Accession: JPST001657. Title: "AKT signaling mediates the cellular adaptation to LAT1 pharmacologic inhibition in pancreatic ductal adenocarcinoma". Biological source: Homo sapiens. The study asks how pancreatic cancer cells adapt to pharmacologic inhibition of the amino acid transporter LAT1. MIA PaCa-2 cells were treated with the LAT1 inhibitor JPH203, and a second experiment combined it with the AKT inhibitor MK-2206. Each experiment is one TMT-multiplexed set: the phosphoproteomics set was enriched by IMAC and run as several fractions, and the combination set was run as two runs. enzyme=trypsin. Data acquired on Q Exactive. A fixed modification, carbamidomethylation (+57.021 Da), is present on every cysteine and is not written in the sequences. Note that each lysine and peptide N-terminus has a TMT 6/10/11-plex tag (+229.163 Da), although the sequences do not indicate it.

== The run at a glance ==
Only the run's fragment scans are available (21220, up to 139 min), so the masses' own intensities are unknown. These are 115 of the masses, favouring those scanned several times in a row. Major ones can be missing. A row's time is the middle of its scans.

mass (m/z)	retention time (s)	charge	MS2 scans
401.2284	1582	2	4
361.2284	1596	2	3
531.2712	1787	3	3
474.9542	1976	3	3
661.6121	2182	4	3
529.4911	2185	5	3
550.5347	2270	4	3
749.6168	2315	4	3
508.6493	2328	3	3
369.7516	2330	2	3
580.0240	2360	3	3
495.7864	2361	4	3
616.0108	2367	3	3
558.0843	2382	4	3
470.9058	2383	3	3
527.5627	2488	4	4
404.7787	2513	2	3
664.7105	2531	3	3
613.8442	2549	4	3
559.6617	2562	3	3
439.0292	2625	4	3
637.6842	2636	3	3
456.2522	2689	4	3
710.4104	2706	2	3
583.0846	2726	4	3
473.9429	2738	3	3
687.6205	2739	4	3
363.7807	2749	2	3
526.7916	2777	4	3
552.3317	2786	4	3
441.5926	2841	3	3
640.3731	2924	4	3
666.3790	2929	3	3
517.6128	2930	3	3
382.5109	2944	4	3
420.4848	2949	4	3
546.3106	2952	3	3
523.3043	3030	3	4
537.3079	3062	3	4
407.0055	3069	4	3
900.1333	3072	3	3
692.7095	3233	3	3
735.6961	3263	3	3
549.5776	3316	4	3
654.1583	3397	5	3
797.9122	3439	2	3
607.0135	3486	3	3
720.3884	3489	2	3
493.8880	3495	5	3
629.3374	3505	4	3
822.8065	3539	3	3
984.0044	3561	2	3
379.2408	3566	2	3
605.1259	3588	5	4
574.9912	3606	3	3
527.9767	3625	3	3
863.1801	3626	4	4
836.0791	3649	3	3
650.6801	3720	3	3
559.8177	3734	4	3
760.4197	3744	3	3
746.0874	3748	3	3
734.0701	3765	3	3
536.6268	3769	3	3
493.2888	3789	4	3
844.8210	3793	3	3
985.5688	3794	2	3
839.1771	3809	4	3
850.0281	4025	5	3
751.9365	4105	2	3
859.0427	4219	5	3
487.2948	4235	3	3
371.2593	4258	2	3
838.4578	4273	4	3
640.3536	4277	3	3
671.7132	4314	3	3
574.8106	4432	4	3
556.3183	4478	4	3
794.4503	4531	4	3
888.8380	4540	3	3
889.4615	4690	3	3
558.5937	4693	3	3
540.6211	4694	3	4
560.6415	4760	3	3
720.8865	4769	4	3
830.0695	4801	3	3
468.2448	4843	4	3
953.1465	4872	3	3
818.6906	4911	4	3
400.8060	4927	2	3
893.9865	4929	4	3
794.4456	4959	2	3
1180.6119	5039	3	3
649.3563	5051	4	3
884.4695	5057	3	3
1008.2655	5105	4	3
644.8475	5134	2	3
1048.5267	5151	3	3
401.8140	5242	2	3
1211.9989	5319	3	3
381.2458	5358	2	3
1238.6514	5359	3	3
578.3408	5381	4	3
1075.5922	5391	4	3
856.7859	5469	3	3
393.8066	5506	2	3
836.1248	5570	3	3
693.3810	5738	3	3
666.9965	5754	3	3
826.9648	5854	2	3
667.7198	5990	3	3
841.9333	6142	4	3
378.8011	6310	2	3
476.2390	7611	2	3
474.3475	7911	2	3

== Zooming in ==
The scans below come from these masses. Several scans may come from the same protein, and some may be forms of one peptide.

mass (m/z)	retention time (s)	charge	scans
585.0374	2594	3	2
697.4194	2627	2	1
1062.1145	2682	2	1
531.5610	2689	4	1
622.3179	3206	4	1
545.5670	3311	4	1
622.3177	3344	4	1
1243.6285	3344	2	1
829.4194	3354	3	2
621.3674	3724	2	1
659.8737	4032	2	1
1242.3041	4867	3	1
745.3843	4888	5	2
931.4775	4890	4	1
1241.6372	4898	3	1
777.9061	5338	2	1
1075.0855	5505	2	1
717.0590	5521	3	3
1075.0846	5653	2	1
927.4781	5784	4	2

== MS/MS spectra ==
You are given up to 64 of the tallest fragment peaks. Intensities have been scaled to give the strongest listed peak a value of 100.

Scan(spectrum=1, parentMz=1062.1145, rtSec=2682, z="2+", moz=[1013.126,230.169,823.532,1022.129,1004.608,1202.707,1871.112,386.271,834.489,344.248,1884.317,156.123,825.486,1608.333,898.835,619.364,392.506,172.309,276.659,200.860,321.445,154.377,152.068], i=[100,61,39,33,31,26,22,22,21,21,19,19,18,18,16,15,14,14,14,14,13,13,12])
ID: RAVVVS[+79.9663]PKEENK - 0.90
From: Cyclin-K (CCNK, O75909)
Annotation:
- 619.364: y3+
- 1202.707: y6+
- 386.271: b1+
- 823.532: b6-H3PO4+
- 825.486: b11-H3PO4++
- 1013.126: p-H3PO4++
- 230.169: intact tag

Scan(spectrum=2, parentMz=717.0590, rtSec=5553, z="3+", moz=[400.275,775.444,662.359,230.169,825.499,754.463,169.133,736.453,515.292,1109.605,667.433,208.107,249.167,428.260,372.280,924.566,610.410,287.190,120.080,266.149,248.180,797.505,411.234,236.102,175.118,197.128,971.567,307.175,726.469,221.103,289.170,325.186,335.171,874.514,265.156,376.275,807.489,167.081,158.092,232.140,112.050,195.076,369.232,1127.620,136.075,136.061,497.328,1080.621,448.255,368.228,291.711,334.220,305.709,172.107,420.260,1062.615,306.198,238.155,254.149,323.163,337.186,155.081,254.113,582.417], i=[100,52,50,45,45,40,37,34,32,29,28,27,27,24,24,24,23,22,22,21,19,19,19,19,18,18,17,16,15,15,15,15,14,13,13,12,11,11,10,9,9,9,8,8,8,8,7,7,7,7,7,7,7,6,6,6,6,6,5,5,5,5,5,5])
ID: GLPLGSAVSS[+79.9663]PVLFSPVGR - 0.85 or GLPLGSAVS[+79.9663]SPVLFSPVGR - 0.15
From: Nuclear pore complex protein Nup133 (NUP133, Q8WUM0)
Annotation (top candidate):
- 175.118: y1+
- 232.140: y2+
- 428.260: y4+
- 515.292: y5+
- 662.359: y6+
- 775.444: y7+
- 874.514: y8+
- 971.567: y9+
- 287.190: b1+
- 400.275: b2+
- 497.328: b3+
- 610.410: b4+
- 667.433: b5+
- 754.463: b6+
- 825.499: b7+
- 924.566: b8+
- 158.092: y1-NH3+
- 411.234: y4-NH3+
- 1127.620: y11-H3PO4+
- 736.453: b6-H2O+
- 807.489: b7-H2O+
- 1080.621: b10-H3PO4+
- 372.280: a2+
- 582.417: a4+
- 726.469: a6+
- 797.505: a7+
- 169.133: internal PV-CO
- 197.128: internal PV
- 254.149: internal PVG
- 120.080: imm(F)
- 230.169: intact tag

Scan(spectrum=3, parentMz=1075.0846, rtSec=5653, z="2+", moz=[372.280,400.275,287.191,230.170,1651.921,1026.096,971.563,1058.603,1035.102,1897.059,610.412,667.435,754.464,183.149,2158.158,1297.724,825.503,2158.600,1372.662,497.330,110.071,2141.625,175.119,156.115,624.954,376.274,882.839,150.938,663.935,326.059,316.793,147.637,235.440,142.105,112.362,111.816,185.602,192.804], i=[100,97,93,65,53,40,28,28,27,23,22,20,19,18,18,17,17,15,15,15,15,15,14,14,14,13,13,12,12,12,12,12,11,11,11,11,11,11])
Same neutral mass as scan 2, at another charge, but 2 min later. A modification may sit on another residue here, which would move the fragments between the two sites. Recurring here: scan 2's b2+, b3+, b4+, b5+, b6+, b7+, y1+ and y9+.
ID: GLPLGSAVS[+79.9663]SPVLFSPVGR - 0.85 or GLPLGSAVSS[+79.9663]PVLFSPVGR - 0.10
From: Nuclear pore complex protein Nup133 (NUP133, Q8WUM0)
Annotation (top candidate):
- 175.119: y1+
- 971.563: y9+
- 1058.603: y10+
- 287.191: b1+
- 400.275: b2+
- 497.330: b3+
- 610.412: b4+
- 667.435: b5+
- 754.464: b6+
- 825.503: b7+
- 1297.724: y13-H3PO4+
- 1651.921: y17-H3PO4+
- 372.280: a2+
- 1026.096: p-H3PO4++
- 230.170: intact tag

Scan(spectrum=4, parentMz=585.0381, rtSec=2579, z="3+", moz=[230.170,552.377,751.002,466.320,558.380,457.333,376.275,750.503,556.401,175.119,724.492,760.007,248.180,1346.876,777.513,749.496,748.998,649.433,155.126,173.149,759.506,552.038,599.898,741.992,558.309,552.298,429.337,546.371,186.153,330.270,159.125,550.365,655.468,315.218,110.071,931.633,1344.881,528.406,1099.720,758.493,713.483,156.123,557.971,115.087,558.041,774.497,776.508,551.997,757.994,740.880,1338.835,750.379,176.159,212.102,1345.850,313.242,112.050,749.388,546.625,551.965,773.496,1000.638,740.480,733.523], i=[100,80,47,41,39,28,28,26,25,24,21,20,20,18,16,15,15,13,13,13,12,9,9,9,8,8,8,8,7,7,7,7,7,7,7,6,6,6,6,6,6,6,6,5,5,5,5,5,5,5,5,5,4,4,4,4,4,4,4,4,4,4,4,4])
ID: VAFQFPTKK - 0.90
From: Cell division cycle-associated 7-like protein (CDCA7L, Q96GN5)
Annotation:
- 376.275: y1+
- 733.523: y2+
- 931.633: y4+
- 466.320: y4++
- 230.170: intact tag

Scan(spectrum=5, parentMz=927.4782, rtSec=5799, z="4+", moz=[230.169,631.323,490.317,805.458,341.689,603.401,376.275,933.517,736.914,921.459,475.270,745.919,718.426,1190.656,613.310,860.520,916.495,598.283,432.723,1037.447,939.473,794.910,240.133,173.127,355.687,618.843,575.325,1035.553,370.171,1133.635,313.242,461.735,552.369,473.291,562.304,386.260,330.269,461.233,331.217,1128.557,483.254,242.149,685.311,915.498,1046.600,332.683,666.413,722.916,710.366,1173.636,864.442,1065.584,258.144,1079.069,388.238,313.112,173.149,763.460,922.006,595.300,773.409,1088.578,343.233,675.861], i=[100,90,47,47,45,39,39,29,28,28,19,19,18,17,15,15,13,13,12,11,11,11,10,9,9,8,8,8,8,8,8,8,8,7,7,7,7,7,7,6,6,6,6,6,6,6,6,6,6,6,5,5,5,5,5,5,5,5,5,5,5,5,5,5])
ID: TGSSS[+79.9663]PPGGPPKPGSQLDSMLGSLQSDLNK - 0.95
From: Paxillin (PXN, P49023)
Annotation:
- 376.275: y1+
- 490.317: y2+
- 603.401: y3+
- 718.426: y4+
- 805.458: y5+
- 933.517: y6+
- 1046.600: y7+
- 1133.635: y8+
- 1190.656: y9+
- 331.217: b1+
- 388.238: b2+
- 475.270: b3+
- 562.304: b4+
- 1037.447: b9+
- 794.910: b12++
- 473.291: y2-NH3+
- 916.495: y6-NH3+
- 1173.636: y9-NH3+
- 631.323: b5-H3PO4+
- 939.473: b9-H3PO4+
- 745.919: b12-H3PO4++
- 1128.557: b19-NH3++
- 240.133: internal LGS-H2O
- 242.149: internal QL
- 258.144: internal LGS
- 370.171: internal PGSQ
- 483.254: internal PGSQL
- 552.369: internal PPK
- 598.283: internal PGSQLD
- 763.460: internal PGGPPK
- 230.169: intact tag

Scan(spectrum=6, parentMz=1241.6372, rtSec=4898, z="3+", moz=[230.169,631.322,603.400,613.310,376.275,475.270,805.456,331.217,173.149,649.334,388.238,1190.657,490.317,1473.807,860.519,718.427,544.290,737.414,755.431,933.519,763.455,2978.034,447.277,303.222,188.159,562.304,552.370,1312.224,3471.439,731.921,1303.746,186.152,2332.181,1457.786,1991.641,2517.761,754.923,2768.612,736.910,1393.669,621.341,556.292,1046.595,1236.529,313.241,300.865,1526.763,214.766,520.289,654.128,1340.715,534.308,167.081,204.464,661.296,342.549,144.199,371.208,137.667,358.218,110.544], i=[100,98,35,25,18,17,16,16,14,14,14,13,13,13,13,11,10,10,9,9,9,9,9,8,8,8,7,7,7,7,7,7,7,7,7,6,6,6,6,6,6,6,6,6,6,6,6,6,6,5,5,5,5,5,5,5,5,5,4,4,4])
Against scan 5, the neutral mass is about 16.01 Da heavier. Shared peaks include that scan's y1+, y2+, y3+, y4+, y5+, y6+, y7+ and y9+.
ID: TGSSSPPGGPPKPGSQLDS[+79.9663]M[+15.9949]LGSLQSDLNK - 0.55 or TGSSSPPGGPPKPGS[+79.9663]QLDSM[+15.9949]LGSLQSDLNK - 0.45
From: Paxillin (PXN, P49023)
Annotation (top candidate):
- 376.275: y1+
- 490.317: y2+
- 603.400: y3+
- 718.427: y4+
- 805.456: y5+
- 933.519: y6+
- 1046.595: y7+
- 1190.657: y9+
- 1303.746: y10+
- 331.217: b1+
- 388.238: b2+
- 475.270: b3+
- 562.304: b4+
- 649.334: b5+
- 754.923: b12++
- 544.290: b4-H2O+
- 631.322: b5-H2O+
- 303.222: a1+
- 447.277: a3+
- 534.308: a4+
- 621.341: a5+
- 552.370: internal PPK
- 230.169: intact tag
- 755.431: b12++ M+1

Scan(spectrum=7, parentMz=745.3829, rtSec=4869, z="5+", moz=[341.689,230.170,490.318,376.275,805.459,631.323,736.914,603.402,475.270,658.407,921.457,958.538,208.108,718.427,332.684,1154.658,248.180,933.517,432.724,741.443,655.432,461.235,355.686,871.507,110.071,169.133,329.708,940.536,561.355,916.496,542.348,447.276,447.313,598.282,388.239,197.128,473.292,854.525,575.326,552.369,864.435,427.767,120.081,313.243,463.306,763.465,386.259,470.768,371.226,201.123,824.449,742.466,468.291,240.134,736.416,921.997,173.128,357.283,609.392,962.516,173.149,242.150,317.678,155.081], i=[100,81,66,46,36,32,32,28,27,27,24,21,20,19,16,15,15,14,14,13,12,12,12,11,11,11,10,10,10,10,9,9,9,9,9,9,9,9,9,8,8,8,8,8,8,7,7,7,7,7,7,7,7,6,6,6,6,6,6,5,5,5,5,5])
Relative to scan 5, the neutral mass is about 15.99 Da heavier. Shared peaks include scan 5's b2+, b3+, y1+, y2+, y3+, y4+, y5+ and y6+.
ID: TGSSS[+79.9663]PPGGPPKPGSQLDSM[+15.9949]LGSLQSDLNK - 0.60 or TGSS[+79.9663]SPPGGPPKPGSQLDSM[+15.9949]LGSLQSDLNK - 0.25
From: Paxillin (PXN, P49023)
Annotation (top candidate):
- 376.275: y1+
- 490.318: y2+
- 603.402: y3+
- 718.427: y4+
- 805.459: y5+
- 933.517: y6+
- 388.239: b2+
- 475.270: b3+
- 473.292: y2-NH3+
- 916.496: y6-NH3+
- 631.323: b5-H3PO4+
- 447.276: a3+
- 371.226: internal LGSL
- 552.369: internal PPK
- 598.282: internal PGSQLD
- 609.392: internal GPPK
- 763.465: internal PGGPPK
- 230.170: intact tag

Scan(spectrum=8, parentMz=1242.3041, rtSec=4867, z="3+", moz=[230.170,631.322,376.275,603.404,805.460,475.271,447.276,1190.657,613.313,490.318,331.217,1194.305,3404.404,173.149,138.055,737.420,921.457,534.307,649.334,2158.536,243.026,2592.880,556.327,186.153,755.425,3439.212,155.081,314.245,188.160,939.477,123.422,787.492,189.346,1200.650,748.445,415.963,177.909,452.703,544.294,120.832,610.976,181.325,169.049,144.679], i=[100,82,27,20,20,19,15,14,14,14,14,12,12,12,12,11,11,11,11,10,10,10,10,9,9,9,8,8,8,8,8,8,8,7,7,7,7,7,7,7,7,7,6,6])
ID: TGSSS[+79.9663]PPGGPPKPGSQLDSM[+15.9949]LGSLQSDLNK selected as M+2 - 0.30 or TGSSSPPGGPPKPGSQLDS[+79.9663]M[+15.9949]LGSLQSDLNK selected as M+2 - 0.30 or TGSSSPPGGPPKPGS[+79.9663]QLDSM[+15.9949]LGSLQSDLNK selected as M+2 - 0.20 or TGSS[+79.9663]SPPGGPPKPGSQLDSM[+15.9949]LGSLQSDLNK selected as M+2 - 0.10
From: Paxillin (PXN, P49023)
Annotation (top candidate):
- 376.275: y1+
- 490.318: y2+
- 603.404: y3+
- 805.460: y5+
- 1190.657: y9+
- 331.217: b1+
- 475.271: b3+
- 544.294: b4-H2O+
- 631.322: b5-H3PO4+
- 939.477: b9-H3PO4+
- 447.276: a3+
- 230.170: intact tag

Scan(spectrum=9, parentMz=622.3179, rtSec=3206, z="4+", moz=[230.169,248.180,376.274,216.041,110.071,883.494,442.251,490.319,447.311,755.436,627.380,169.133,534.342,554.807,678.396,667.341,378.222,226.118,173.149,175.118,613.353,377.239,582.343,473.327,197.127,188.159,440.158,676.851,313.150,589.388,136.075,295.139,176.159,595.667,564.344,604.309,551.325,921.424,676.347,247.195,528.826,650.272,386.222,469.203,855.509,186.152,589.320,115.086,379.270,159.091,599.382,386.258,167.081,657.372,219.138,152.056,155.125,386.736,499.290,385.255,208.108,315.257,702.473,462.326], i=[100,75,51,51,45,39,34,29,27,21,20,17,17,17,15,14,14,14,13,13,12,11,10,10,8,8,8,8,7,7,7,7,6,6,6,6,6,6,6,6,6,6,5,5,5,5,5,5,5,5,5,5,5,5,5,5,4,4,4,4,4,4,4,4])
ID: FIHQQPQS[+79.9663]SSPVYGSSAK - 0.35 or FIHQQPQSSS[+79.9663]PVYGSSAK - 0.30 or FIHQQPQSSSPVY[+79.9663]GSSAK - 0.25 or FIHQQPQSS[+79.9663]SPVYGSSAK - 0.10
From: Paxillin (PXN, P49023)
Annotation (top candidate):
- 376.274: y1+
- 447.311: y2+
- 534.342: y3+
- 678.396: y5+
- 377.239: b1+
- 490.319: b2+
- 627.380: b3+
- 755.436: b4+
- 378.222: b4++
- 883.494: b5+
- 442.251: b5++
- 554.807: b7++
- 921.424: y15-H2O++
- 589.320: b8-H3PO4++
- 676.347: b10-H3PO4++
- 462.326: a2+
- 599.382: a3+
- 169.133: internal PV-CO
- 197.127: internal PV
- 226.118: internal QP
- 110.071: imm(H)
- 136.075: imm(Y)
- 230.169: intact tag
- 676.851: b10-H3PO4++ M+1

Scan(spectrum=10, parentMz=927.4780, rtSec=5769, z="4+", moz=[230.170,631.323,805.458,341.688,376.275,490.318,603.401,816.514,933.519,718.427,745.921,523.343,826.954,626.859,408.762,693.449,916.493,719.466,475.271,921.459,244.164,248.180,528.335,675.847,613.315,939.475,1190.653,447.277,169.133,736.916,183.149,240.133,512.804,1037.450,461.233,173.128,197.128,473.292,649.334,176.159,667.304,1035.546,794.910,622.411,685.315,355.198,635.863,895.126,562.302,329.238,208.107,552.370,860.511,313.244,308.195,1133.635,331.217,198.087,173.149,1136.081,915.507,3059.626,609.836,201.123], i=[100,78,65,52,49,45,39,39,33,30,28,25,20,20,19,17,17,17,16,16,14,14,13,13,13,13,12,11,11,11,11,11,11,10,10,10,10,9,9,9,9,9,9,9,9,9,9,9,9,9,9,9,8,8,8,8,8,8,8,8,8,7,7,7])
The same precursor as scan 5. The peaks in common include that scan's y1+, y2+, y3+, y4+, y5+, y6+, y8+ and y9+.
ID: TGSSS[+79.9663]PPGGPPKPGSQLDSMLGSLQSDLNK - 0.90
From: Paxillin (PXN, P49023)
Annotation:
- 376.275: y1+
- 490.318: y2+
- 603.401: y3+
- 718.427: y4+
- 805.458: y5+
- 933.519: y6+
- 1133.635: y8+
- 1190.653: y9+
- 331.217: b1+
- 475.271: b3+
- 562.302: b4+
- 1037.450: b9+
- 794.910: b12++
- 473.292: y2-NH3+
- 915.507: y6-H2O+
- 916.493: y6-NH3+
- 631.323: b5-H3PO4+
- 939.475: b9-H3PO4+
- 745.921: b12-H3PO4++
- 447.277: a3+
- 173.128: internal SL-CO
- 201.123: internal SL
- 552.370: internal PPK
- 230.170: intact tag

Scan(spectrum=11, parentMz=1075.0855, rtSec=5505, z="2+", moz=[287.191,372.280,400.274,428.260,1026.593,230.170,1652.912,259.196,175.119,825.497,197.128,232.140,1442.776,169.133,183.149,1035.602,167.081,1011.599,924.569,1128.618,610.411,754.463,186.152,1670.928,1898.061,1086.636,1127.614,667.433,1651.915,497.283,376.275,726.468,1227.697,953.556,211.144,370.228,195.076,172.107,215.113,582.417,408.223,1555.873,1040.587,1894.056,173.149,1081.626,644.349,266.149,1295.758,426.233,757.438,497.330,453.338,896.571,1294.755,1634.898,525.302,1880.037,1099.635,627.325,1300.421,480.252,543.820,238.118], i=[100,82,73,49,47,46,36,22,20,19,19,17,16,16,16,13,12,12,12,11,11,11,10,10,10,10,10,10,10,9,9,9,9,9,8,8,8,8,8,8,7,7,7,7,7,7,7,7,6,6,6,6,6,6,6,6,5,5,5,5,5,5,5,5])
The same neutral mass as scan 2, at another charge. A modification may sit on another residue here, which would move the fragments between the two sites. Recurring here: scan 2's b4+, b5+, b6+, b7+, b8+, y1+, y2+ and y4+.
ID: GLPLGSAVSSPVLFS[+79.9663]PVGR - 0.99
From: Nuclear pore complex protein Nup133 (NUP133, Q8WUM0)
Annotation:
- 175.119: y1+
- 232.140: y2+
- 428.260: y4+
- 287.191: b1+
- 400.274: b2+
- 497.330: b3+
- 610.411: b4+
- 667.433: b5+
- 754.463: b6+
- 825.497: b7+
- 924.569: b8+
- 1011.599: b9+
- 1294.755: b12+
- 215.113: y2-NH3+
- 497.283: y5-H3PO4+
- 644.349: y6-H3PO4+
- 757.438: y7-H3PO4+
- 953.556: y9-H3PO4+
- 1040.587: y10-H3PO4+
- 1127.614: y11-H3PO4+
- 1651.915: y17-H3PO4+
- 259.196: a1+
- 372.280: a2+
- 582.417: a4+
- 726.468: a6+
- 896.571: a8+
- 169.133: internal PV-CO
- 183.149: internal LP-CO
- 197.128: internal PV
- 211.144: internal LP
- 426.233: internal PLGSA
- 525.302: internal PLGSAV
- 230.170: intact tag
- 1128.618: y11-H3PO4+ M+1
- 1295.758: b12+ M+1

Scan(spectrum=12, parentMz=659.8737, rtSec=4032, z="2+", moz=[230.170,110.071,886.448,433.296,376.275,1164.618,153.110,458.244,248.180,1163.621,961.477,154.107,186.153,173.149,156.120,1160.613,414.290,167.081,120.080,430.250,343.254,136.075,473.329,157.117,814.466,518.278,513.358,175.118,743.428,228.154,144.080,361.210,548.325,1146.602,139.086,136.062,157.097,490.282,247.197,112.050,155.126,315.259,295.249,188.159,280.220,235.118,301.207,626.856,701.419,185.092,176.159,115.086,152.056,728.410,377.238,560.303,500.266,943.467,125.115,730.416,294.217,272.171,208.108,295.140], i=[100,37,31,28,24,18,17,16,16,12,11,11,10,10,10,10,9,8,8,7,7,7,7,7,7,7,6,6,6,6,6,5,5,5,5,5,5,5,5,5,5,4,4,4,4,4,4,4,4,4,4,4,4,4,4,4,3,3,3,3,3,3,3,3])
ID: LGAADGGDGK - 0.90
From: Kinesin-like protein KIF28P (KIF28P, B7ZC32)
Annotation:
- 376.275: y1+
- 433.296: y2+
- 548.325: y3+
- 343.254: b1+
- 886.448: b8+
- 943.467: b9+
- 315.259: a1+
- 230.170: intact tag

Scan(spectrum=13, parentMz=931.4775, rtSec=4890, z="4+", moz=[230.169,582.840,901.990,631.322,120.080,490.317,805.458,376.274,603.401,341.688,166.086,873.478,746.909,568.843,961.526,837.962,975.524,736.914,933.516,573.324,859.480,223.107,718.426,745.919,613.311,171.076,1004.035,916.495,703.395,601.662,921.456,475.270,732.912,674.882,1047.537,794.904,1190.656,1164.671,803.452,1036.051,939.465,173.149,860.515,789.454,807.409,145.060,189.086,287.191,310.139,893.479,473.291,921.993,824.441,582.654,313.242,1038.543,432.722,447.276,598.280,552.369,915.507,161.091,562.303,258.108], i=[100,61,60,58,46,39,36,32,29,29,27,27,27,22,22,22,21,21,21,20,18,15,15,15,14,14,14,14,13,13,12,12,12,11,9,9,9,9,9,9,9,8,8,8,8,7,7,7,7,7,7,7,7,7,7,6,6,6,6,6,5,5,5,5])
Against scan 5, this peptide measures about 16.00 Da heavier. Recurring here: that scan's b12++, y1+, y2+, y3+, y4+, y5+, y6+ and y9+.
ID: TGSSS[+79.9663]PPGGPPKPGSQLDSM[+15.9949]LGSLQSDLNK - 0.85
From: Paxillin (PXN, P49023)
Annotation:
- 376.274: y1+
- 490.317: y2+
- 603.401: y3+
- 718.426: y4+
- 805.458: y5+
- 933.516: y6+
- 1190.656: y9+
- 475.270: b3+
- 562.303: b4+
- 794.904: b12++
- 473.291: y2-NH3+
- 915.507: y6-H2O+
- 916.495: y6-NH3+
- 631.322: b5-H3PO4+
- 939.465: b9-H3PO4+
- 745.919: b12-H3PO4++
- 447.276: a3+
- 552.369: internal PPK
- 598.280: internal PGSQLD
- 230.169: intact tag

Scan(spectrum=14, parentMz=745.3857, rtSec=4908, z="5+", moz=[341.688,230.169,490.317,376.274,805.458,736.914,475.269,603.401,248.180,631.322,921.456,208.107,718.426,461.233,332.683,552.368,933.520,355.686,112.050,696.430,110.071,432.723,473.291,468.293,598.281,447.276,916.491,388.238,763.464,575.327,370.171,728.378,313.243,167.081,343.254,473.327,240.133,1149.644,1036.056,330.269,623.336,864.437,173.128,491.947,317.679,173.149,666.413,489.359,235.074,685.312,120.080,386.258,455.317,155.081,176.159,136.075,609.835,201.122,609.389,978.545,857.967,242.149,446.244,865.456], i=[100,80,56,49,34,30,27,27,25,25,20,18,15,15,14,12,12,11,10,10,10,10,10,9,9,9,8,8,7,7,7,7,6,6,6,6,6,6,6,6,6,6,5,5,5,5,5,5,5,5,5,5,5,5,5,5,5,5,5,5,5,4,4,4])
The same neutral mass as scan 13, in a different charge state and at about the same time. Shared peaks include that scan's b3+, y1+, y2+, y3+, y4+, y5+ and y6+.
ID: TGSSS[+79.9663]PPGGPPKPGSQLDSM[+15.9949]LGSLQSDLNK - 0.60 or TGSS[+79.9663]SPPGGPPKPGSQLDSM[+15.9949]LGSLQSDLNK - 0.20
From: Paxillin (PXN, P49023)
Annotation (top candidate):
- 376.274: y1+
- 490.317: y2+
- 603.401: y3+
- 718.426: y4+
- 805.458: y5+
- 933.520: y6+
- 388.238: b2+
- 475.269: b3+
- 473.291: y2-NH3+
- 916.491: y6-NH3+
- 631.322: b5-H3PO4+
- 728.378: b6-H3PO4+
- 447.276: a3+
- 370.171: internal PGSQ
- 552.368: internal PPK
- 598.281: internal PGSQLD
- 609.389: internal GPPK
- 763.464: internal PGGPPK
- 230.169: intact tag

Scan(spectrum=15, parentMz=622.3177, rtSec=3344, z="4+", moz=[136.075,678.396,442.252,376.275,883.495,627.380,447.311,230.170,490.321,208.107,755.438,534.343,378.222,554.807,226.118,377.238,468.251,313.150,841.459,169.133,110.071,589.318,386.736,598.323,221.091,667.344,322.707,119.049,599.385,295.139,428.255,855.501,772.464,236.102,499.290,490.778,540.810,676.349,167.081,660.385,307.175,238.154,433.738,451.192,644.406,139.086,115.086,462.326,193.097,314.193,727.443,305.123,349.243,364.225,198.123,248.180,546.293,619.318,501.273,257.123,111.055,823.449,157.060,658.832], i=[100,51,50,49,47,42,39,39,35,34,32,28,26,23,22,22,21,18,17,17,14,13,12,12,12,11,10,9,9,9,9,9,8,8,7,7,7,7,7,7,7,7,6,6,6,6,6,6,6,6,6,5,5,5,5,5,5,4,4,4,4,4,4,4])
ID: FIHQQPQSSS[+79.9663]PVYGSSAK - 0.55 or FIHQQPQS[+79.9663]SSPVYGSSAK - 0.25 or FIHQQPQSS[+79.9663]SPVYGSSAK - 0.15
From: Paxillin (PXN, P49023)
Annotation (top candidate):
- 376.275: y1+
- 447.311: y2+
- 534.343: y3+
- 678.396: y5+
- 841.459: y6+
- 377.238: b1+
- 490.321: b2+
- 627.380: b3+
- 314.193: b3++
- 755.438: b4+
- 378.222: b4++
- 883.495: b5+
- 442.252: b5++
- 490.778: b6++
- 554.807: b7++
- 598.323: b8++
- 660.385: y5-H2O+
- 823.449: y6-H2O+
- 433.738: b5-NH3++
- 546.293: b7-NH3++
- 589.318: b8-H2O++
- 676.349: b10-H3PO4++
- 349.243: a1+
- 462.326: a2+
- 599.385: a3+
- 727.443: a4+
- 855.501: a5+
- 193.097: internal YG-CO
- 198.123: internal QP-CO
- 221.091: internal YG
- 226.118: internal QP
- 257.123: internal QQ
- 295.139: internal PQS-H2O
- 313.150: internal PQS
- 110.071: imm(H)
- 136.075: imm(Y)
- 230.170: intact tag

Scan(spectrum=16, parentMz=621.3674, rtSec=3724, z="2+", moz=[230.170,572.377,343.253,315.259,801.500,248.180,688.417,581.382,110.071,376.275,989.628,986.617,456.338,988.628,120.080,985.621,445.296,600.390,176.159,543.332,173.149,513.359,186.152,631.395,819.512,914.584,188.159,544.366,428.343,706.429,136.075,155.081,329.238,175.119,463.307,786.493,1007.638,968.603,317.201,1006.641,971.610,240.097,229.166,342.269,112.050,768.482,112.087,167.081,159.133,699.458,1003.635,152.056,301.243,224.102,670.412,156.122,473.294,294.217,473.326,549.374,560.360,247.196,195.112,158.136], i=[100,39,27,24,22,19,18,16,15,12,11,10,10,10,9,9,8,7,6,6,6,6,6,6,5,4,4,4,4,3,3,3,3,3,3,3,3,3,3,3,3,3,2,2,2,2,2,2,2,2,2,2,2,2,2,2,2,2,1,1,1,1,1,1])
ID: IIGSVS[+79.9663]K - 0.99
From: Amyloid beta precursor like protein 2 (APLP2, Q06481)
Annotation:
- 376.275: y1+
- 343.253: b1+
- 456.338: b2+
- 513.359: b3+
- 600.390: b4+
- 699.458: b5+
- 445.296: y2-H3PO4+
- 544.366: y3-H3PO4+
- 631.395: y4-H3PO4+
- 688.417: y5-H3PO4+
- 801.500: y6-H3PO4+
- 768.482: b6-H3PO4+
- 315.259: a1+
- 428.343: a2+
- 572.377: p-H3PO4++
- 230.170: intact tag

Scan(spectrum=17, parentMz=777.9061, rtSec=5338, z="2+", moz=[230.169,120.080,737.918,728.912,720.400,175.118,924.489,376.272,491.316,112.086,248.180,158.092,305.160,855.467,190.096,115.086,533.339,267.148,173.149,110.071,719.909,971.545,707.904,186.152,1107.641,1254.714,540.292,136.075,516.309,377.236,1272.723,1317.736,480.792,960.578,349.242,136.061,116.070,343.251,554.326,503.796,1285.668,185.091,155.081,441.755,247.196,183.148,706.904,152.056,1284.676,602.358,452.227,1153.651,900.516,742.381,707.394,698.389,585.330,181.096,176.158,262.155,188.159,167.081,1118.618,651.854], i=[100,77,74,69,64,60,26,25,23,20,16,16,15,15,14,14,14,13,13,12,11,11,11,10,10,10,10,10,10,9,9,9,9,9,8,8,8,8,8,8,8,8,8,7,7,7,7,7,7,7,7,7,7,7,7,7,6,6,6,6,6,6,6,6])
ID: FRS[+79.9663]LTTAFFR - 0.99
From: Ras-related protein Rab-27B (RAB27B, O00194) (or a close relative)
Annotation:
- 175.118: y1+
- 540.292: y4+
- 742.381: y6+
- 855.467: y7+
- 377.236: b1+
- 533.339: b2+
- 158.092: y1-NH3+
- 305.160: y2-NH3+
- 452.227: y3-NH3+
- 924.489: y8-H3PO4+
- 516.309: b2-NH3+
- 602.358: b3-H3PO4+
- 349.242: a1+
- 728.912: p-H3PO4++
- 112.086: imm(R-NH3)
- 120.080: imm(F)
- 230.169: intact tag

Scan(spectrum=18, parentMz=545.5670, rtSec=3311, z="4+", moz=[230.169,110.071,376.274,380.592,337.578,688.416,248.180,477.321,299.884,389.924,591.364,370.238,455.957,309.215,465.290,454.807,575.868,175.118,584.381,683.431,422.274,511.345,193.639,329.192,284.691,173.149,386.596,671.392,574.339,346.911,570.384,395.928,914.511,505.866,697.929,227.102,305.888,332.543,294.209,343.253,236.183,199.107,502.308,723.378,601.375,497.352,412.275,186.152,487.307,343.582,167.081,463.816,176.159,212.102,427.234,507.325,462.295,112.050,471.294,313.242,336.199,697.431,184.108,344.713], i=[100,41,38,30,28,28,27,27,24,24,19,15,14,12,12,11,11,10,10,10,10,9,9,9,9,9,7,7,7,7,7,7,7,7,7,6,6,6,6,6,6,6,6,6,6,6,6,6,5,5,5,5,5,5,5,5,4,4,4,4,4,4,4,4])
ID: RLS[+79.9663]KLEPEPNTK - 0.99
From: Syntaxin-18 (STX18, Q9P2W9)
Annotation:
- 376.274: y1+
- 477.321: y2+
- 591.364: y3+
- 688.416: y4+
- 344.713: y4++
- 914.511: y6+
- 193.639: b1++
- 574.339: y3-NH3+
- 671.392: y4-NH3+
- 336.199: y4-NH3++
- 284.691: b3-H3PO4++
- 584.381: b6-H3PO4++
- 697.431: b8-H3PO4++
- 230.169: intact tag
- 697.929: b8-H3PO4++ M+1

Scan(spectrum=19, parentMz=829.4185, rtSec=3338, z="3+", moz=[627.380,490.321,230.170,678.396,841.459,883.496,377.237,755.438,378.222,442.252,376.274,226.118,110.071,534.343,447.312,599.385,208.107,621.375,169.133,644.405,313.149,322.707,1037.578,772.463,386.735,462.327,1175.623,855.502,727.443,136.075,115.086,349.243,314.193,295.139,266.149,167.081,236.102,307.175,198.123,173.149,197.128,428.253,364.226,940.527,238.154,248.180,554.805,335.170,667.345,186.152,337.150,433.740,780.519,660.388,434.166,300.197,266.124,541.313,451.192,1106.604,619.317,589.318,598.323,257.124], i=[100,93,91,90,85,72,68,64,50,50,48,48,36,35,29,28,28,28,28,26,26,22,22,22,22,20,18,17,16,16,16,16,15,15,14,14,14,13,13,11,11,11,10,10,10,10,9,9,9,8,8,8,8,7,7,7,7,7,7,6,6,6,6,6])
ID: FIHQQPQSSS[+79.9663]PVYGSSAK - 0.80 or FIHQQPQSS[+79.9663]SPVYGSSAK - 0.10 or FIHQQPQS[+79.9663]SSPVYGSSAK - 0.10
From: Paxillin (PXN, P49023)
Annotation (top candidate):
- 376.274: y1+
- 447.312: y2+
- 534.343: y3+
- 621.375: y4+
- 678.396: y5+
- 841.459: y6+
- 940.527: y7+
- 1037.578: y8+
- 377.237: b1+
- 490.321: b2+
- 627.380: b3+
- 314.193: b3++
- 755.438: b4+
- 378.222: b4++
- 883.496: b5+
- 442.252: b5++
- 554.805: b7++
- 598.323: b8++
- 660.388: y5-H2O+
- 1106.604: y9-H3PO4+
- 433.740: b5-NH3++
- 589.318: b8-H2O++
- 349.243: a1+
- 462.327: a2+
- 599.385: a3+
- 727.443: a4+
- 855.502: a5+
- 169.133: internal PV-CO
- 197.128: internal PV
- 198.123: internal QP-CO
- 226.118: internal QP
- 257.124: internal QQ
- 266.124: internal HQ
- 295.139: internal PQS-H2O
- 313.149: internal PQS
- 110.071: imm(H)
- 136.075: imm(Y)
- 230.170: intact tag

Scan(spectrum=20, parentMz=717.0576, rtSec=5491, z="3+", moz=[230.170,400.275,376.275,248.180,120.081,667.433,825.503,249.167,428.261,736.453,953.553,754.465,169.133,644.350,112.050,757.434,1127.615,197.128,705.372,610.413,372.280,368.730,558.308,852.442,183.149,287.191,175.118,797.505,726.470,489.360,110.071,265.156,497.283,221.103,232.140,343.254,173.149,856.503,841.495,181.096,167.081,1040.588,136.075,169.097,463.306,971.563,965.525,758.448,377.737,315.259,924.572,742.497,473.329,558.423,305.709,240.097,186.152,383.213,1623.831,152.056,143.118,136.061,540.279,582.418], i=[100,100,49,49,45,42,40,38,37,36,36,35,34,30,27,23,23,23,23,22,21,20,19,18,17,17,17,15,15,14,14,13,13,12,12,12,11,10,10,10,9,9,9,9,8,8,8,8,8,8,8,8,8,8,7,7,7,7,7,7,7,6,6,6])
The same neutral mass as scan 3, in a different charge state, but 3 min earlier. A modification may sit on another residue here, which would move the fragments between the two sites. Shared peaks include that scan's b1+, b2+, b4+, b5+, b6+, b7+ and y1+.
ID: GLPLGSAVSSPVLFS[+79.9663]PVGR - 0.99
From: Nuclear pore complex protein Nup133 (NUP133, Q8WUM0)
Annotation:
- 175.118: y1+
- 232.140: y2+
- 428.261: y4+
- 287.191: b1+
- 400.275: b2+
- 610.413: b4+
- 667.433: b5+
- 754.465: b6+
- 825.503: b7+
- 924.572: b8+
- 497.283: y5-H3PO4+
- 644.350: y6-H3PO4+
- 757.434: y7-H3PO4+
- 856.503: y8-H3PO4+
- 953.553: y9-H3PO4+
- 1040.588: y10-H3PO4+
- 1127.615: y11-H3PO4+
- 736.453: b6-H2O+
- 372.280: a2+
- 582.418: a4+
- 726.470: a6+
- 797.505: a7+
- 169.133: internal PV-CO
- 197.128: internal PV
- 120.081: imm(F)
- 230.170: intact tag

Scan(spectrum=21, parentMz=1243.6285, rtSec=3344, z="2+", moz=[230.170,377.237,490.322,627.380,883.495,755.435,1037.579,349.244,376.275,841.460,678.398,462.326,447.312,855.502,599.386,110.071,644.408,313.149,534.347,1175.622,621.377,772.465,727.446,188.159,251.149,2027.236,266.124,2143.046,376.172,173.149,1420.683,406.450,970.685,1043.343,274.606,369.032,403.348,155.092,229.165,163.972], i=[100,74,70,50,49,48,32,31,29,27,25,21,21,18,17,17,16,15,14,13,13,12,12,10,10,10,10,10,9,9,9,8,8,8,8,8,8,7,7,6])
ID: FIHQQPQSSS[+79.9663]PVYGSSAK - 0.60 or FIHQQPQSS[+79.9663]SPVYGSSAK - 0.20 or FIHQQPQS[+79.9663]SSPVYGSSAK - 0.15
From: Paxillin (PXN, P49023)
Annotation (top candidate):
- 376.275: y1+
- 447.312: y2+
- 534.347: y3+
- 621.377: y4+
- 678.398: y5+
- 841.460: y6+
- 1037.579: y8+
- 377.237: b1+
- 490.322: b2+
- 627.380: b3+
- 755.435: b4+
- 883.495: b5+
- 349.244: a1+
- 462.326: a2+
- 599.386: a3+
- 727.446: a4+
- 855.502: a5+
- 251.149: internal IH
- 266.124: internal HQ
- 313.149: internal PQS
- 110.071: imm(H)
- 230.170: intact tag

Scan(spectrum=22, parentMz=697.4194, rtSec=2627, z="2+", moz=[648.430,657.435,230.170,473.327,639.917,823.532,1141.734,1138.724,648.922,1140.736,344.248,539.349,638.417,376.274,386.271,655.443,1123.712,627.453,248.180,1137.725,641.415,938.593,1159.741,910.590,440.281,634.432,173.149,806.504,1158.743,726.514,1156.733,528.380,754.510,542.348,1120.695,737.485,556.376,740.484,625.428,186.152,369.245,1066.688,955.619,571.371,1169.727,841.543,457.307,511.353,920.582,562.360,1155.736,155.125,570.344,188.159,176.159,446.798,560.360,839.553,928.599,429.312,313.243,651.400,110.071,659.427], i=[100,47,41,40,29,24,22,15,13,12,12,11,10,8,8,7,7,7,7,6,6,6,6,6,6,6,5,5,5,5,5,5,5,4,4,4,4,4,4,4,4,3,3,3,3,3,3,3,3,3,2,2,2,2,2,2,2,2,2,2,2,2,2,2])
ID: RAVVVS[+79.9663]PK - 0.99
From: Cyclin-K (CCNK, O75909)
Annotation:
- 376.274: y1+
- 473.327: y2+
- 386.271: b1+
- 457.307: b2+
- 556.376: b3+
- 655.443: b4+
- 754.510: b5+
- 542.348: y3-H3PO4+
- 641.415: y4-H3PO4+
- 740.484: y5-H3PO4+
- 839.553: y6-H3PO4+
- 910.590: y7-H3PO4+
- 440.281: b2-NH3+
- 539.349: b3-NH3+
- 638.417: b4-NH3+
- 737.485: b5-NH3+
- 369.245: b5-NH3++
- 823.532: b6-H3PO4+
- 920.582: b7-H3PO4+
- 429.312: a2+
- 528.380: a3+
- 627.453: a4+
- 726.514: a5+
- 648.430: p-H3PO4++
- 230.170: intact tag

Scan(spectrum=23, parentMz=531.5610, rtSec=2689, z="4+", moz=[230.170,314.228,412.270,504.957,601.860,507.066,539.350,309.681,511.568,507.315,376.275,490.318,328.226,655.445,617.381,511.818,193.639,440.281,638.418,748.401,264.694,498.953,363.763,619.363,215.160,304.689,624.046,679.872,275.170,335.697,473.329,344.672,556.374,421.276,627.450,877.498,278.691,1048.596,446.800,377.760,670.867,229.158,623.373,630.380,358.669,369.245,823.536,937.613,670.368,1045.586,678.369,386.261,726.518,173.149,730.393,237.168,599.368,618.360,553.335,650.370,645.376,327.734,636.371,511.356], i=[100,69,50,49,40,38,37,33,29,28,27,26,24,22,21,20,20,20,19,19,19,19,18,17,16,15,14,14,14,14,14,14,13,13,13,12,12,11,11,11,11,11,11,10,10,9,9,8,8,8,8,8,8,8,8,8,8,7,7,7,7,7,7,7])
Relative to scan 22, this peptide measures about 729.39 Da heavier. Recurring here: that scan's b3+, b4+ and y1+.
ID: RAVVVS[+79.9663]PKEENK - 0.99
From: Cyclin-K (CCNK, O75909)
Annotation:
- 376.275: y1+
- 490.318: y2+
- 619.363: y3+
- 748.401: y4+
- 553.335: y5++
- 601.860: y6++
- 193.639: b1++
- 229.158: b2++
- 556.374: b3+
- 278.691: b3++
- 655.445: b4+
- 328.226: b4++
- 377.760: b5++
- 730.393: y4-H2O+
- 636.371: y7-H3PO4++
- 440.281: b2-NH3+
- 539.350: b3-NH3+
- 638.418: b4-NH3+
- 369.245: b5-NH3++
- 823.536: b6-H3PO4+
- 412.270: b6-H3PO4++
- 627.450: a4+
- 507.066: p-H3PO4++++
- 230.170: intact tag
- 507.315: p-H3PO4++++ M+1

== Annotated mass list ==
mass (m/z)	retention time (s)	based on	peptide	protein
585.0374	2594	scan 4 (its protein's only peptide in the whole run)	VAFQFPTKK	CDCA7L (rests on one peptide)
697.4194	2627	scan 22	RAVVVS[+79.9663]PK	CCNK
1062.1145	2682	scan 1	RAVVVS[+79.9663]PKEENK	CCNK
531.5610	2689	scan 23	RAVVVS[+79.9663]PKEENK	CCNK
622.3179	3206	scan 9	FIHQQPQS[+79.9663]SSPVYGSSAK (site uncertain)	PXN
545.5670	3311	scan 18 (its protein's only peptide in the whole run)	RLS[+79.9663]KLEPEPNTK	STX18 (rests on one peptide)
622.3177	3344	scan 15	FIHQQPQSSS[+79.9663]PVYGSSAK (site uncertain)	PXN
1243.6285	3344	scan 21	FIHQQPQSSS[+79.9663]PVYGSSAK (site uncertain)	PXN
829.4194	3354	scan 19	FIHQQPQSSS[+79.9663]PVYGSSAK (site uncertain)	PXN
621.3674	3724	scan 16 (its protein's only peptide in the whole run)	IIGSVS[+79.9663]K	APLP2 (rests on one peptide)
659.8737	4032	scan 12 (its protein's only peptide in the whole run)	LGAADGGDGK	KIF28P (rests on one peptide)
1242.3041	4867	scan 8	TGSSS[+79.9663]PPGGPPKPGSQLDSM[+15.9949]LGSLQSDLNK selected as M+2 (site uncertain)	PXN
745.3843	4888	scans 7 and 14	TGSSS[+79.9663]PPGGPPKPGSQLDSM[+15.9949]LGSLQSDLNK (site uncertain)	PXN
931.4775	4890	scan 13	TGSSS[+79.9663]PPGGPPKPGSQLDSM[+15.9949]LGSLQSDLNK	PXN
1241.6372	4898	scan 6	TGSSSPPGGPPKPGSQLDS[+79.9663]M[+15.9949]LGSLQSDLNK (site uncertain)	PXN
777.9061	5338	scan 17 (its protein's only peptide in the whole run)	FRS[+79.9663]LTTAFFR	RAB27B (or a close relative) (rests on one peptide)
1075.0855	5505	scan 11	GLPLGSAVSSPVLFS[+79.9663]PVGR	NUP133
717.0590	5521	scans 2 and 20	GLPLGSAVSSPVLFS[+79.9663]PVGR	NUP133
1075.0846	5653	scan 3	GLPLGSAVS[+79.9663]SPVLFSPVGR (site uncertain)	NUP133
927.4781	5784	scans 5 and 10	TGSSS[+79.9663]PPGGPPKPGSQLDSMLGSLQSDLNK	PXN

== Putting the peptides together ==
- Scans 1, 22 and 23: 2 peptides of Cyclin-K (CCNK, O75909). These scans cover residues 335-346 of its 580 residues.
- Scans 5, 6, 7, 8, 9, 10, 13, 14, 15, 19 and 21: 2 peptides of Paxillin (PXN, P49023). These scans cover residues 76-93 and 318-347 of its 591 residues.